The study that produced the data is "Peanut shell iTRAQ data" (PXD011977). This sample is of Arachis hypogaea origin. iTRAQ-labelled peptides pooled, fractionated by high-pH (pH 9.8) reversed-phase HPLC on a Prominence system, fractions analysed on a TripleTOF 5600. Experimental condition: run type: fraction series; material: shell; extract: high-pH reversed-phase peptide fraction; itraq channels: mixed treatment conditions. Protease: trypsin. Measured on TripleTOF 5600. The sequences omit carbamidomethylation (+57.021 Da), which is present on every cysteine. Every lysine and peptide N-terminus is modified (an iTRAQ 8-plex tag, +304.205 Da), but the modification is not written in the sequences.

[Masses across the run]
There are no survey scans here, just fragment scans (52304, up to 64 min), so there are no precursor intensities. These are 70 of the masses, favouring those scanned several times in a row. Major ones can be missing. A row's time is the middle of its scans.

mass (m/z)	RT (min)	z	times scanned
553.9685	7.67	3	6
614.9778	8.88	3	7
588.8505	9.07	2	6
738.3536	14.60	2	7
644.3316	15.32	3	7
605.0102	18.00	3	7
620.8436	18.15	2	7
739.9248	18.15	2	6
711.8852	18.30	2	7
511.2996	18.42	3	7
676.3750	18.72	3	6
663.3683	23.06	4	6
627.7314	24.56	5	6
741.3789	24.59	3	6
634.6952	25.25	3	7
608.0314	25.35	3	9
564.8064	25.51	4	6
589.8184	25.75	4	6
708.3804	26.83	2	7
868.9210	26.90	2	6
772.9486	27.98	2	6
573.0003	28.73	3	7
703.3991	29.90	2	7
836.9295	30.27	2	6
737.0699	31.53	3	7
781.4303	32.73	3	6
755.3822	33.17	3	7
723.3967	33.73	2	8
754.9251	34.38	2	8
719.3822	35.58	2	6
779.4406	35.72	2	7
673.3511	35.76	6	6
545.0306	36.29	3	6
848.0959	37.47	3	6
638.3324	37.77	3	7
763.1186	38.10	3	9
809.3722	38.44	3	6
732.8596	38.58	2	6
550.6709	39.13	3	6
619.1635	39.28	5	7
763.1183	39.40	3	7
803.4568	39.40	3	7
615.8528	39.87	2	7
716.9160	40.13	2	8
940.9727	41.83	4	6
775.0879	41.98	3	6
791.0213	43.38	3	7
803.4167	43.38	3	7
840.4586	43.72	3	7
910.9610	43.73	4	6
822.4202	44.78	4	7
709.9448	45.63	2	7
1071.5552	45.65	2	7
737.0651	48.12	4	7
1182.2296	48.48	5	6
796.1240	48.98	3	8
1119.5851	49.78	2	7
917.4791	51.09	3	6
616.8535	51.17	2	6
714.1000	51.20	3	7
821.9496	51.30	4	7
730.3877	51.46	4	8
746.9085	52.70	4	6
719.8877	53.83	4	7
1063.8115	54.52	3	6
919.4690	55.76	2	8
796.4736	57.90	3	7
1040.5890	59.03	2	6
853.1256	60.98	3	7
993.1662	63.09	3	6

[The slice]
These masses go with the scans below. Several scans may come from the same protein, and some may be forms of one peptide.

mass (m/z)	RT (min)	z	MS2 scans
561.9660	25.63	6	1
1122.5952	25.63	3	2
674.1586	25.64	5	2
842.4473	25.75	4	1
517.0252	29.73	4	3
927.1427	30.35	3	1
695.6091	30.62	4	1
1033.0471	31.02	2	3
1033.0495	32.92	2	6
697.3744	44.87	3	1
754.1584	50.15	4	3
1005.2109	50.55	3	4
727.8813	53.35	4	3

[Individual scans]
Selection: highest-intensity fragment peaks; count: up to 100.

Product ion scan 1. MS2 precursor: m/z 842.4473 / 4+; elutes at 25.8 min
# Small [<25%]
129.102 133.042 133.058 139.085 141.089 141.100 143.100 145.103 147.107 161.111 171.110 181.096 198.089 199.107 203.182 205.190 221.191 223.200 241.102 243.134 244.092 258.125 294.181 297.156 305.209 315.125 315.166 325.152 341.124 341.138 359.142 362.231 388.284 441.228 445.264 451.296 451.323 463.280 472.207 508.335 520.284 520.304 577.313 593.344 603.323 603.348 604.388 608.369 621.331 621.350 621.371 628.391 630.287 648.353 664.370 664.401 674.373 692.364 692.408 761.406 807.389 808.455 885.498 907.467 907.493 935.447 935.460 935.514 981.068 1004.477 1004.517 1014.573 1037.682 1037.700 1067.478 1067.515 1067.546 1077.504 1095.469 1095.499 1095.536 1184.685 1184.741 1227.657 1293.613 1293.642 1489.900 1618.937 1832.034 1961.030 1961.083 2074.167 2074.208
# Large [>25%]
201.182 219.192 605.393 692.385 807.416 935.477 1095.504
Peaks accounted for:
133.042 → Imm-C(cam)
181.096 → int(PT-H2O)
199.107 → int(PT)
243.134 → int(IE)
244.092 → int(N[Deamidated]Q)
362.231 → b1
445.264 → b2-H2O
451.323 → y1
463.280 → b2
508.335 → y2
520.304 → b3
603.348 → b4-H2O
605.393 → y3
621.350 → b4
628.391 → y6²⁺
674.373 → b5-H2O
692.385 → b5
807.416 → b6
935.477 → b7
981.068 → y13²⁺
1037.700 → y4
1077.504 → b8-H2O
1095.504 → b8
1184.741 → y5
1293.613 → b10
1489.900 → y8
1618.937 → y9
1832.034 → y12
1961.083 → y13
2074.167 → y14
Candidates: {"GTGTAN[Deamidated]QCPTIEGGVESFAFKPGK": "98%"}

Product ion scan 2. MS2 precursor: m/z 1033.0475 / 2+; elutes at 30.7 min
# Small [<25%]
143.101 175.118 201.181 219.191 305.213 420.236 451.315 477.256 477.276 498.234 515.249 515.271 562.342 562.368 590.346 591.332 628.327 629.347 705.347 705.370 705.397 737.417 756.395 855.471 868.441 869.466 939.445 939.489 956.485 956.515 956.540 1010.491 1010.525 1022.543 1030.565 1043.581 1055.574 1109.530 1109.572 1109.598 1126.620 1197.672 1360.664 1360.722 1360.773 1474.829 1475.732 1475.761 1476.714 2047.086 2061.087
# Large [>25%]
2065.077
Peaks accounted for:
175.118 → y1
305.213 → whole tag
420.236 → b1
477.256 → b2
498.234 → y5-NH3
515.249 → y5
562.342 → a3
590.346 → b3
705.370 → b4
756.395 → y7
855.471 → y8
868.441 → b5
939.489 → b6
956.515 → y9
1010.525 → b7
1055.574 → y10
1109.572 → b8
1109.598 → y11-NH3
1126.620 → y11
1197.672 → y12
1360.722 → y13
1475.761 → y14
2065.077 → precursor
Candidates: {"DGIDYAAVTVQLPGGER": "99%"}

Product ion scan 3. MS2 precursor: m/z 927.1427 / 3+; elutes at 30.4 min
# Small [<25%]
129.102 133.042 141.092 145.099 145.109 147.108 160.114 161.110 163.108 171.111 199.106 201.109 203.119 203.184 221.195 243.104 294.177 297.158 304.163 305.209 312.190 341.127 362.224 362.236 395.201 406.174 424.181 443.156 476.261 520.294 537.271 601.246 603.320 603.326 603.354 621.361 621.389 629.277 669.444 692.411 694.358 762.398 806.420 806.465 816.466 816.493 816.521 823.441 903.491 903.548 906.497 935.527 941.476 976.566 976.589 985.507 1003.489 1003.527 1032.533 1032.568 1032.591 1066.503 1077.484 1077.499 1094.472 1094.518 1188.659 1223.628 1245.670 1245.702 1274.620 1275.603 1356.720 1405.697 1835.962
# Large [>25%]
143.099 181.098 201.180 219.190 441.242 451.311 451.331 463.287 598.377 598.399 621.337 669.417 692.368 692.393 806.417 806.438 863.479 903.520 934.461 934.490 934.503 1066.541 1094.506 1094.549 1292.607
Compared with scan 1, this peptide measures about 587.35 Da lighter. The peaks in common include scan 1's b1, b2, b3, b4, b5 and y1.
Peaks accounted for:
133.042 → Imm-C(cam)
312.190 → int(PTI)
362.236 → b1
451.311 → y1
463.287 → b2
520.294 → b3
598.377 → y2
621.361 → b4
669.417 → y3
692.393 → b5
806.438 → b6
816.493 → y4
903.520 → y5
906.497 → a7
934.490 → b7
1032.568 → y6
1077.499 → b8-NH3
1094.518 → b8
1188.659 → y8
1245.670 → y9
1274.620 → b10-H2O
1275.603 → b10-NH3
1292.607 → b10
1356.720 → y10-H2O
1405.697 → b11
Candidates: {"GTGTANQCPTIEGGVESFAFK": "99%"}

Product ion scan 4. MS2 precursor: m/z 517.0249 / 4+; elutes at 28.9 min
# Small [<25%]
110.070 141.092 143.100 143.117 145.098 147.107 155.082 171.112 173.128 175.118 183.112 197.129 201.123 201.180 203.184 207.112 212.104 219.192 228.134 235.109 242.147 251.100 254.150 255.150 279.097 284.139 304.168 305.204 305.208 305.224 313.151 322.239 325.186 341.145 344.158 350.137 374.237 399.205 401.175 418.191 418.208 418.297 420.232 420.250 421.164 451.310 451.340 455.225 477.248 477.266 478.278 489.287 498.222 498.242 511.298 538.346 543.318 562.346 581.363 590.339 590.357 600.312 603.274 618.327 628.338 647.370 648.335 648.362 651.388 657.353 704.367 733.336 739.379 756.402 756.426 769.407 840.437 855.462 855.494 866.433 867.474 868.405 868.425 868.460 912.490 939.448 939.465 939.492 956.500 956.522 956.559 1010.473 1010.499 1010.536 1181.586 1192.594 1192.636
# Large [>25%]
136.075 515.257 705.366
The same neutral mass as scan 2, at another charge, but 2 min earlier. The peaks in common include that scan's b3, b4, b5, y1, y5, y7, y8 and y9.
Peaks accounted for:
136.075 → Imm-Y
143.117 → int(GI-CO)
155.082 → int(PG)
171.112 → int(GI)
173.128 → int(VT-CO)
175.118 → y1
183.112 → int(VT-H2O)
201.123 → int(VT)
212.104 → int(PGG)
228.134 → int(VQ)
242.147 → int(QL)
251.100 → int(DY-CO)
279.097 → int(DY)
304.168 → y2
325.186 → int(LPGG)
341.145 → int(PGGE)
344.158 → y3-NH3
401.175 → y4-NH3
418.208 → y4
420.232 → b1
477.266 → b2
498.222 → y5-NH3
515.257 → y5
562.346 → a3
590.339 → b3
628.338 → y6
705.366 → b4
739.379 → y7-NH3
756.402 → y7
840.437 → a5
855.462 → y8
868.425 → b5
939.465 → b6
939.492 → y9-NH3
956.522 → y9
1010.499 → b7
1192.636 → b9-H2O
Candidates: {"DGIDYAAVTVQLPGGER": "99%"}

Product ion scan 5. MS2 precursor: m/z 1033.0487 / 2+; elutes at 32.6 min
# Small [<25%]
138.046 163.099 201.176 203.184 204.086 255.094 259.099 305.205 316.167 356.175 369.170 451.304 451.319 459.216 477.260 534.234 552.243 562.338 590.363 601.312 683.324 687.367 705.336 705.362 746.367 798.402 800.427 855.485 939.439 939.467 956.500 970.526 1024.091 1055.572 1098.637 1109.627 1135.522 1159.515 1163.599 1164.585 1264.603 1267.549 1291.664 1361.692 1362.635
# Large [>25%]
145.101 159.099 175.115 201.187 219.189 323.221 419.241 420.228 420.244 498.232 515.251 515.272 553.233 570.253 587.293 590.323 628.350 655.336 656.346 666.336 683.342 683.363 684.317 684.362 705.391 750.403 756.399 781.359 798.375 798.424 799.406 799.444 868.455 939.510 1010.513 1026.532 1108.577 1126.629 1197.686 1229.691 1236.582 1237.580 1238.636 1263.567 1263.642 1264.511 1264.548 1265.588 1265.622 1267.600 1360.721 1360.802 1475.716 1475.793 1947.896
The same precursor as scan 2, but 2 min later. Shared peaks include that scan's y1, y5, y7, y8, y9, y10, y11 and y13.
Peaks accounted for:
175.115 → y1
420.244 → b1
477.260 → b2
498.232 → y5-NH3
515.251 → y5
590.323 → y12-H2O²⁺
628.350 → y6
687.367 → b4-H2O
705.362 → b4
756.399 → y7
855.485 → y8
939.467 → b6
956.500 → y9
1010.513 → b7
1055.572 → y10
1126.629 → y11
1291.664 → b10-H2O
1360.721 → y13
Candidates: {"DGIDYAAVTVQLPGGER": "99%"}

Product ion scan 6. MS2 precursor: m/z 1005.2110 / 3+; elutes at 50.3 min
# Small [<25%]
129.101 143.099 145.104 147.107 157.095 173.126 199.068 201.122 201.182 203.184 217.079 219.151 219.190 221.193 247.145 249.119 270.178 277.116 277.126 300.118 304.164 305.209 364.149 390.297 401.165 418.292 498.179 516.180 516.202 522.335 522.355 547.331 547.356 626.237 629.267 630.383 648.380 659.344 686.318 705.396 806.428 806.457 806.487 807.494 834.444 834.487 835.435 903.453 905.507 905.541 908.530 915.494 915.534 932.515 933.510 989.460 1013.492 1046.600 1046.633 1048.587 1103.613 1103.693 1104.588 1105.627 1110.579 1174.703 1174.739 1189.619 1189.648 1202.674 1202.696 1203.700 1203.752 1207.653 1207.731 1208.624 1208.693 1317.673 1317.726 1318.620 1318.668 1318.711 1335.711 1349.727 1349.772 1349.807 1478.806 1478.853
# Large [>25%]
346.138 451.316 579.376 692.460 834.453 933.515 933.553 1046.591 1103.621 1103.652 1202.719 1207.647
Peaks accounted for:
129.101 → int(GV-CO)
157.095 → int(GV)
173.126 → int(SI-CO)
201.122 → int(SI)
217.079 → int(ES)
219.151 → int(VF-CO)
247.145 → int(VF)
270.178 → int(VIG)
277.116 → int(FE)
300.118 → int(PSD)
304.164 → int(GVF)
346.138 → int(FES-H2O)
364.149 → int(FES)
390.297 → a1
401.165 → int(PSDT)
418.292 → b1
451.316 → y1
522.355 → y2
547.331 → b2
579.376 → y3
630.383 → b3-H2O
648.380 → b3
659.344 → y10-H2O²⁺
692.460 → y4
705.396 → b4
806.457 → a5
807.494 → y5
834.453 → b5
908.530 → y6
915.494 → b6-H2O
933.515 → b6
1046.600 → b7
1103.621 → b8
1110.579 → y8
1174.703 → a9
1189.648 → y9-H2O
1202.696 → b9
1207.647 → y9
1317.673 → y10-H2O
1318.668 → y10-NH3
1335.711 → y10
1349.772 → b10
1478.806 → b11
Candidates: {"LETGEVIGVFESIQPSDTDLGAK": "99%"}

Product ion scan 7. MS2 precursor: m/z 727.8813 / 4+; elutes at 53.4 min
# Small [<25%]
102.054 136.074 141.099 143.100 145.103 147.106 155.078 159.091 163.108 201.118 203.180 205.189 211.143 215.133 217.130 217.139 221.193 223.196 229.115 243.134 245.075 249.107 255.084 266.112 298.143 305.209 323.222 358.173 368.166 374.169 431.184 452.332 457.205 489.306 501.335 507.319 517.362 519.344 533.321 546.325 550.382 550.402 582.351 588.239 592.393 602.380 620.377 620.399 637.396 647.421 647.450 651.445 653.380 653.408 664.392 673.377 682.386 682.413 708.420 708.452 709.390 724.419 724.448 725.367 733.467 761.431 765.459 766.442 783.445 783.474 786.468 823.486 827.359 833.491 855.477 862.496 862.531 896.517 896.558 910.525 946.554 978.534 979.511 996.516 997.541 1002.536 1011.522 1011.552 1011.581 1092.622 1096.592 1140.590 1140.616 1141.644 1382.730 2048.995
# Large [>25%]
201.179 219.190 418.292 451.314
Peaks accounted for:
102.054 → Imm-E
136.074 → Imm-Y
374.169 → int(PFE)
418.292 → b1
451.314 → y1
501.335 → b2-H2O
519.344 → b2
550.382 → y2
651.445 → y3
664.392 → b3-H2O
682.413 → b3
708.452 → y4
765.459 → b4-H2O
783.445 → b4
823.486 → y5
910.525 → y6
997.541 → y7
1011.581 → b6
1140.616 → b7
1382.730 → b9
Candidates: {"LTYTLDEIEGPFEVSSDGTVK": "99%"}

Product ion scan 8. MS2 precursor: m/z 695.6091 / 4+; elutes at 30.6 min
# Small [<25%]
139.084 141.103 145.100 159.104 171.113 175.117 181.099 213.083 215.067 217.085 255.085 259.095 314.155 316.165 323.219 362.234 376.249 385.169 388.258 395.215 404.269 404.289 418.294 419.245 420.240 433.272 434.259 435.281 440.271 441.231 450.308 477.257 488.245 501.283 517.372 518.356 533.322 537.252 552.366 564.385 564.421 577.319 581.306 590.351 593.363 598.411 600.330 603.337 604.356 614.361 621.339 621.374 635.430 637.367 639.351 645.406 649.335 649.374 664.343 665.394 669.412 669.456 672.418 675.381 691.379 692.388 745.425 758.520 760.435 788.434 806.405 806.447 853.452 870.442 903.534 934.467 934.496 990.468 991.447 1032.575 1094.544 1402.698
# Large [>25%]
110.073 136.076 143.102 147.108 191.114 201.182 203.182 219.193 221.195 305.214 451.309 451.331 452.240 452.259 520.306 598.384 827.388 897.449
Same neutral mass as scan 3, at another charge and at about the same time. Shared peaks include that scan's b5, b6, b7, y1, y2, y3, y5 and y6.
Peaks accounted for:
305.214 → whole tag
362.234 → b1
435.281 → a2
451.309 → y1
452.259 → y5²⁺
520.306 → b3
598.384 → y2
603.337 → b4-H2O
621.339 → b4
669.412 → y3
692.388 → b5
788.434 → b6-H2O
806.447 → b6
903.534 → y5
934.496 → b7
1032.575 → y6
Candidates: {"GTGTANQCPTIEGGVESFAFK": "99%"}

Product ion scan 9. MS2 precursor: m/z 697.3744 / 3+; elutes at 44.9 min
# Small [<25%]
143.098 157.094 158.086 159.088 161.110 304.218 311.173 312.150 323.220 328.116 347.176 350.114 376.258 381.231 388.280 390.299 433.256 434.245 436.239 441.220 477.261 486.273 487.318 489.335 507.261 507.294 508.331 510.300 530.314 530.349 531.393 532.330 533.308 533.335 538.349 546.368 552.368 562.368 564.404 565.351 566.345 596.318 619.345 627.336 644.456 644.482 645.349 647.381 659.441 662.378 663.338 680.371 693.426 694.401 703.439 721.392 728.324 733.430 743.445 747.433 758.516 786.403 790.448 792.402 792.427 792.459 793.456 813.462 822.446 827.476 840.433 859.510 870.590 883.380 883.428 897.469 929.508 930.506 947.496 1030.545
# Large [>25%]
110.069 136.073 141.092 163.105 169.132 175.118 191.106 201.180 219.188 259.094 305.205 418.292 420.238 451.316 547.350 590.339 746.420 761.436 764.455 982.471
Peaks accounted for:
110.069 → Imm-H
175.118 → y1
390.299 → a1
418.292 → b1
507.261 → y8-NH3²⁺
547.350 → b2
627.336 → y5-H2O
645.349 → y5
662.378 → b3
761.436 → b4
792.427 → y6
947.496 → b6
1030.545 → y8
Candidates: {"IEN[Deamidated]VEGLTHFDEILR": "98%"}

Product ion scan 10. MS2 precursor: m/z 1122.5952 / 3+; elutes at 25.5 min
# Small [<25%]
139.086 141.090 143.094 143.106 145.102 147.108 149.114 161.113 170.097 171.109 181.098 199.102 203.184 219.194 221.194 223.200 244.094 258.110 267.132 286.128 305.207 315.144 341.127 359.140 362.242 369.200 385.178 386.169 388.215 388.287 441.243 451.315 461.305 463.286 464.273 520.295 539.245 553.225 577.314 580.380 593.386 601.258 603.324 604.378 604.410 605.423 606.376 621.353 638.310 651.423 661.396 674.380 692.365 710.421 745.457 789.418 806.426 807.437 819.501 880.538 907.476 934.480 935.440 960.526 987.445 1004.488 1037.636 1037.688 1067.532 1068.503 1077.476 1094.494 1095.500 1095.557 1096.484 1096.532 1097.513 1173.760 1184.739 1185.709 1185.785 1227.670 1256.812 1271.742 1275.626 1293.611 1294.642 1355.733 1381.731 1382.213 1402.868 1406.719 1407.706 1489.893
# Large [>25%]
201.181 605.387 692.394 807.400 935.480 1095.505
Relative to scan 1, the neutral mass is about 1.00 Da lighter. The peaks in common include that scan's b3, b4, b5, y1, y3, y4, y5 and y8. Moved by the same mass: that scan's b6 to 806.426, b7 to 934.480.
Peaks accounted for:
341.127 → int(CPT-H2O)
359.140 → int(CPT)
451.315 → y1
463.286 → b2
520.295 → b3
605.387 → y3
621.353 → b4
674.380 → b5-H2O
692.394 → b5
745.457 → y8²⁺
789.418 → b6-NH3
806.426 → b6
934.480 → b7
1037.688 → y4
1077.476 → b8-NH3
1184.739 → y5
1402.868 → y7
1489.893 → y8
Candidates: {"GTGTANQCPTIEGGVESFAFKPGK": "99%"}

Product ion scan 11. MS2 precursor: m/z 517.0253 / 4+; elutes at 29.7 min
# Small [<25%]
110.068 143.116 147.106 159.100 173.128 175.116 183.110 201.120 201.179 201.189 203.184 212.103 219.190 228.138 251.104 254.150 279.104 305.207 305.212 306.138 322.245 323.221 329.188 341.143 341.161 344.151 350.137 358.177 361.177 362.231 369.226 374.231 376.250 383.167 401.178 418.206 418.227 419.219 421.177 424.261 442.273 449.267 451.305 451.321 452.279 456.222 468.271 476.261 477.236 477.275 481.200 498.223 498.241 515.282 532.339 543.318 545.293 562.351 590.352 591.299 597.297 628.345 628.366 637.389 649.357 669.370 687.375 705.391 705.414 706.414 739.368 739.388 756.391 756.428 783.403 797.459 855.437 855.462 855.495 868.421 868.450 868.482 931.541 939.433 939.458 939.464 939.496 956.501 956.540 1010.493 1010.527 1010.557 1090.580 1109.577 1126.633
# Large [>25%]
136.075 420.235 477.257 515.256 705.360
Same precursor as scan 4. Shared peaks include that scan's b7, y1, y4, y5, y6, y7, y8 and y9.
Peaks accounted for:
136.075 → Imm-Y
173.128 → int(VT-CO)
175.116 → y1
183.110 → int(VT-H2O)
201.120 → int(VT)
212.103 → int(PGG)
305.212 → whole tag
341.143 → int(PGGE)
344.151 → y3-NH3
361.177 → y3
401.178 → y4-NH3
418.206 → y4
420.235 → b1
449.267 → a2
477.257 → b2
498.223 → y5-NH3
515.256 → y5
562.351 → a3
590.352 → b3
628.345 → y6
687.375 → b4-H2O
705.360 → b4
739.368 → y7-NH3
756.391 → y7
855.462 → y8
868.450 → b5
939.464 → b6
939.496 → y9-NH3
956.501 → y9
1010.493 → b7
1109.577 → b8
1126.633 → y11
Candidates: {"DGIDYAAVTVQLPGGER": "99%"}

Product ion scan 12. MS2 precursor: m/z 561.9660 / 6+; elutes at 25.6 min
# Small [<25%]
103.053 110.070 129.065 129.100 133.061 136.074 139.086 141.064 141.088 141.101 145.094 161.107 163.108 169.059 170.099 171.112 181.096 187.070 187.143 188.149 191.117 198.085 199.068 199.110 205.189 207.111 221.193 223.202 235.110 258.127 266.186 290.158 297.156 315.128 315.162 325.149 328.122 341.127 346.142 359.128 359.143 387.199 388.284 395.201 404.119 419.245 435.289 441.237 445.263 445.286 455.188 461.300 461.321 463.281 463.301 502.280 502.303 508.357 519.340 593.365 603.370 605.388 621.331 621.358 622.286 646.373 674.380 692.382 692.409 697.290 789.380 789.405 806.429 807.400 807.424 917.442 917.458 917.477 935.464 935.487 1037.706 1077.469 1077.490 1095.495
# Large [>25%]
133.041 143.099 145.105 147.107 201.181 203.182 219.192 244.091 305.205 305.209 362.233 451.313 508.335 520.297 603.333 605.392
The same neutral mass as scan 1, at another charge and at about the same time. Recurring here: scan 1's b5, b6, b7, b8, y1, y2, y3 and y4.
Peaks accounted for:
133.041 → Imm-C(cam)
244.091 → int(EGG)
305.209 → whole tag
315.128 → int(AN[Deamidated]Q)
362.233 → b1
404.119 → int(N[Deamidated]QC)
435.289 → a2
445.263 → b2-H2O
451.313 → y1
463.281 → b2
502.280 → b3-H2O
508.335 → y2
519.340 → y4²⁺
520.297 → b3
603.333 → b4-H2O
605.392 → y3
621.358 → b4
674.380 → b5-H2O
692.382 → b5
789.405 → b6-H2O
807.424 → b6
917.458 → b7-H2O
935.464 → b7
1037.706 → y4
1077.490 → b8-H2O
1095.495 → b8
Candidates: {"GTGTAN[Deamidated]QCPTIEGGVESFAFKPGK": "85%", "GTGTANQ[Deamidated]CPTIEGGVESFAFKPGK": "15%"}
Localization is not certain.

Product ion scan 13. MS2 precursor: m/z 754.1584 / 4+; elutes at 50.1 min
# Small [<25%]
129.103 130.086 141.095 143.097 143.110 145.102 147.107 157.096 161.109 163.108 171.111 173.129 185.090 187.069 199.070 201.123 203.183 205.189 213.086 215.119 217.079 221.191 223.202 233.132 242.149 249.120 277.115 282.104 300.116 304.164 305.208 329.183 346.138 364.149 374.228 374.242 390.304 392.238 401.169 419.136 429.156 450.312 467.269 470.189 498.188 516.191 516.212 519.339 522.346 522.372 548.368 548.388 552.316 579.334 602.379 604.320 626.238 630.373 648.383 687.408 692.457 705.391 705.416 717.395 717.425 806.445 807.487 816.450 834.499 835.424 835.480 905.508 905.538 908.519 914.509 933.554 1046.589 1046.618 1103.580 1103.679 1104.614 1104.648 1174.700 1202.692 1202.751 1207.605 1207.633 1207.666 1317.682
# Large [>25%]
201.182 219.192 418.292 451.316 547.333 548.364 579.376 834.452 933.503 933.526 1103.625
The same neutral mass as scan 6, in a different charge state and at about the same time. The peaks in common include scan 6's b9, y1, y2, y3, y4, y5, y6 and y9.
Peaks accounted for:
129.103 → int(GV-CO)
157.096 → int(GV)
171.111 → int(IG)
173.129 → int(SI-CO)
185.090 → int(PS)
187.069 → int(GE)
199.070 → int(ES-H2O)
201.123 → int(SI)
217.079 → int(ES)
242.149 → int(IQ)
249.120 → int(FE-CO)
277.115 → int(FE)
282.104 → int(PSD-H2O)
300.116 → int(PSD)
304.164 → int(GVF)
329.183 → int(SIQ)
346.138 → int(FES-H2O)
364.149 → int(FES)
390.304 → a1
418.292 → b1
419.136 → int(SDTD)
451.316 → y1
516.191 → int(PSDTD)
519.339 → a2
522.346 → y2
547.333 → b2
579.376 → y3
604.320 → y9²⁺
630.373 → b3-H2O
648.383 → b3
687.408 → b4-H2O
692.457 → y4
705.416 → b4
807.487 → y5
816.450 → b5-H2O
834.452 → b5
908.519 → y6
933.526 → b6
1046.589 → b7
1103.625 → b8
1174.700 → a9
1202.692 → b9
1207.633 → y9
1317.682 → y10-H2O
Candidates: {"LETGEVIGVFESIQPSDTDLGAK": "99%"}

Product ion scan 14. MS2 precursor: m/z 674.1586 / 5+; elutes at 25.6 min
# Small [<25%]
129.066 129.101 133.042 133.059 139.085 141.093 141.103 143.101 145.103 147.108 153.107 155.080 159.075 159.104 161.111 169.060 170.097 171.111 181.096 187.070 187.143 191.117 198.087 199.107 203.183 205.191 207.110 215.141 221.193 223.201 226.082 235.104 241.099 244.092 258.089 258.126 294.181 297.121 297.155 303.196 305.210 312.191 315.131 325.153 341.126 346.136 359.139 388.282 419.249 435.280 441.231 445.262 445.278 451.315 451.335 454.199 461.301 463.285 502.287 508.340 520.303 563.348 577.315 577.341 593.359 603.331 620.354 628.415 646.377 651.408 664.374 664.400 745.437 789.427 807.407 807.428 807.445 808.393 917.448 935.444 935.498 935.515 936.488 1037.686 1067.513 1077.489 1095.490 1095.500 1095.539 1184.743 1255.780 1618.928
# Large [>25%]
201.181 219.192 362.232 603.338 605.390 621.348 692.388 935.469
The same neutral mass as scan 1, in a different charge state and at about the same time. The peaks in common include scan 1's b7, b8, y1, y2, y3, y4, y5 and y9.
Peaks accounted for:
133.042 → Imm-C(cam)
226.082 → int(EGG-H2O)
244.092 → int(EGG)
294.181 → int(PTI-H2O)
303.196 → y3²⁺
305.210 → whole tag
312.191 → int(PTI)
315.131 → int(AN[Deamidated]Q)
341.126 → int(CPT-H2O)
359.139 → int(CPT)
362.232 → b1
435.280 → a2
441.231 → int(PTIE)
445.278 → b2-H2O
451.315 → y1
463.285 → b2
502.287 → b3-H2O
508.340 → y2
520.303 → b3
603.338 → b4-H2O
605.390 → y3
621.348 → b4
628.415 → y6²⁺
651.408 → int(AFK)
692.388 → b5
807.407 → b6
917.448 → b7-H2O
935.469 → b7
1037.686 → y4
1077.489 → b8-H2O
1095.500 → b8
1184.743 → y5
1255.780 → y6
1618.928 → y9
Candidates: {"GTGTAN[Deamidated]QCPTIEGGVESFAFKPGK": "98%"}

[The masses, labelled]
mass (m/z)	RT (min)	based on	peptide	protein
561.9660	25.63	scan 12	GTGTAN[Deamidated]QCPTIEGGVESFAFKPGK (site uncertain)	33 kDa subunit of oxygen evolving system of photosystem II (A0A445C3D7)
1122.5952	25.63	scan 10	GTGTANQCPTIEGGVESFAFKPGK	33 kDa subunit of oxygen evolving system of photosystem II (A0A445C3D7)
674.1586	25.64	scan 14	GTGTAN[Deamidated]QCPTIEGGVESFAFKPGK	33 kDa subunit of oxygen evolving system of photosystem II (A0A445C3D7)
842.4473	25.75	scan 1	GTGTAN[Deamidated]QCPTIEGGVESFAFKPGK	33 kDa subunit of oxygen evolving system of photosystem II (A0A445C3D7)
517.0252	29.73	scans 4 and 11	DGIDYAAVTVQLPGGER	33 kDa subunit of oxygen evolving system of photosystem II (A0A445C3D7)
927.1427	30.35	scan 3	GTGTANQCPTIEGGVESFAFK	33 kDa subunit of oxygen evolving system of photosystem II (A0A445C3D7)
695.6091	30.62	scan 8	GTGTANQCPTIEGGVESFAFK	33 kDa subunit of oxygen evolving system of photosystem II (A0A445C3D7)
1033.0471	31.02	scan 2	DGIDYAAVTVQLPGGER	33 kDa subunit of oxygen evolving system of photosystem II (A0A445C3D7)
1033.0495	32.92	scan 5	DGIDYAAVTVQLPGGER	33 kDa subunit of oxygen evolving system of photosystem II (A0A445C3D7)
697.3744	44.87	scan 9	IEN[Deamidated]VEGLTHFDEILR	Pyruvate kinase (A0A445E7K7)
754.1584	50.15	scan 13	LETGEVIGVFESIQPSDTDLGAK	33 kDa subunit of oxygen evolving system of photosystem II (A0A445C3D7)
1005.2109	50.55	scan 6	LETGEVIGVFESIQPSDTDLGAK	33 kDa subunit of oxygen evolving system of photosystem II (A0A445C3D7)
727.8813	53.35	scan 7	LTYTLDEIEGPFEVSSDGTVK	33 kDa subunit of oxygen evolving system of photosystem II (A0A445C3D7)

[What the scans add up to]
- Scans 1, 2, 3, 4, 5, 6, 7, 8, 10, 11, 12, 13 and 14: 5 peptides of 33 kDa subunit of oxygen evolving system of photosystem II (Ahy_A07g031238, A0A445C3D7). These scans cover residues 310-333, 370-390, 395-411 and 497-519 of its 536 residues.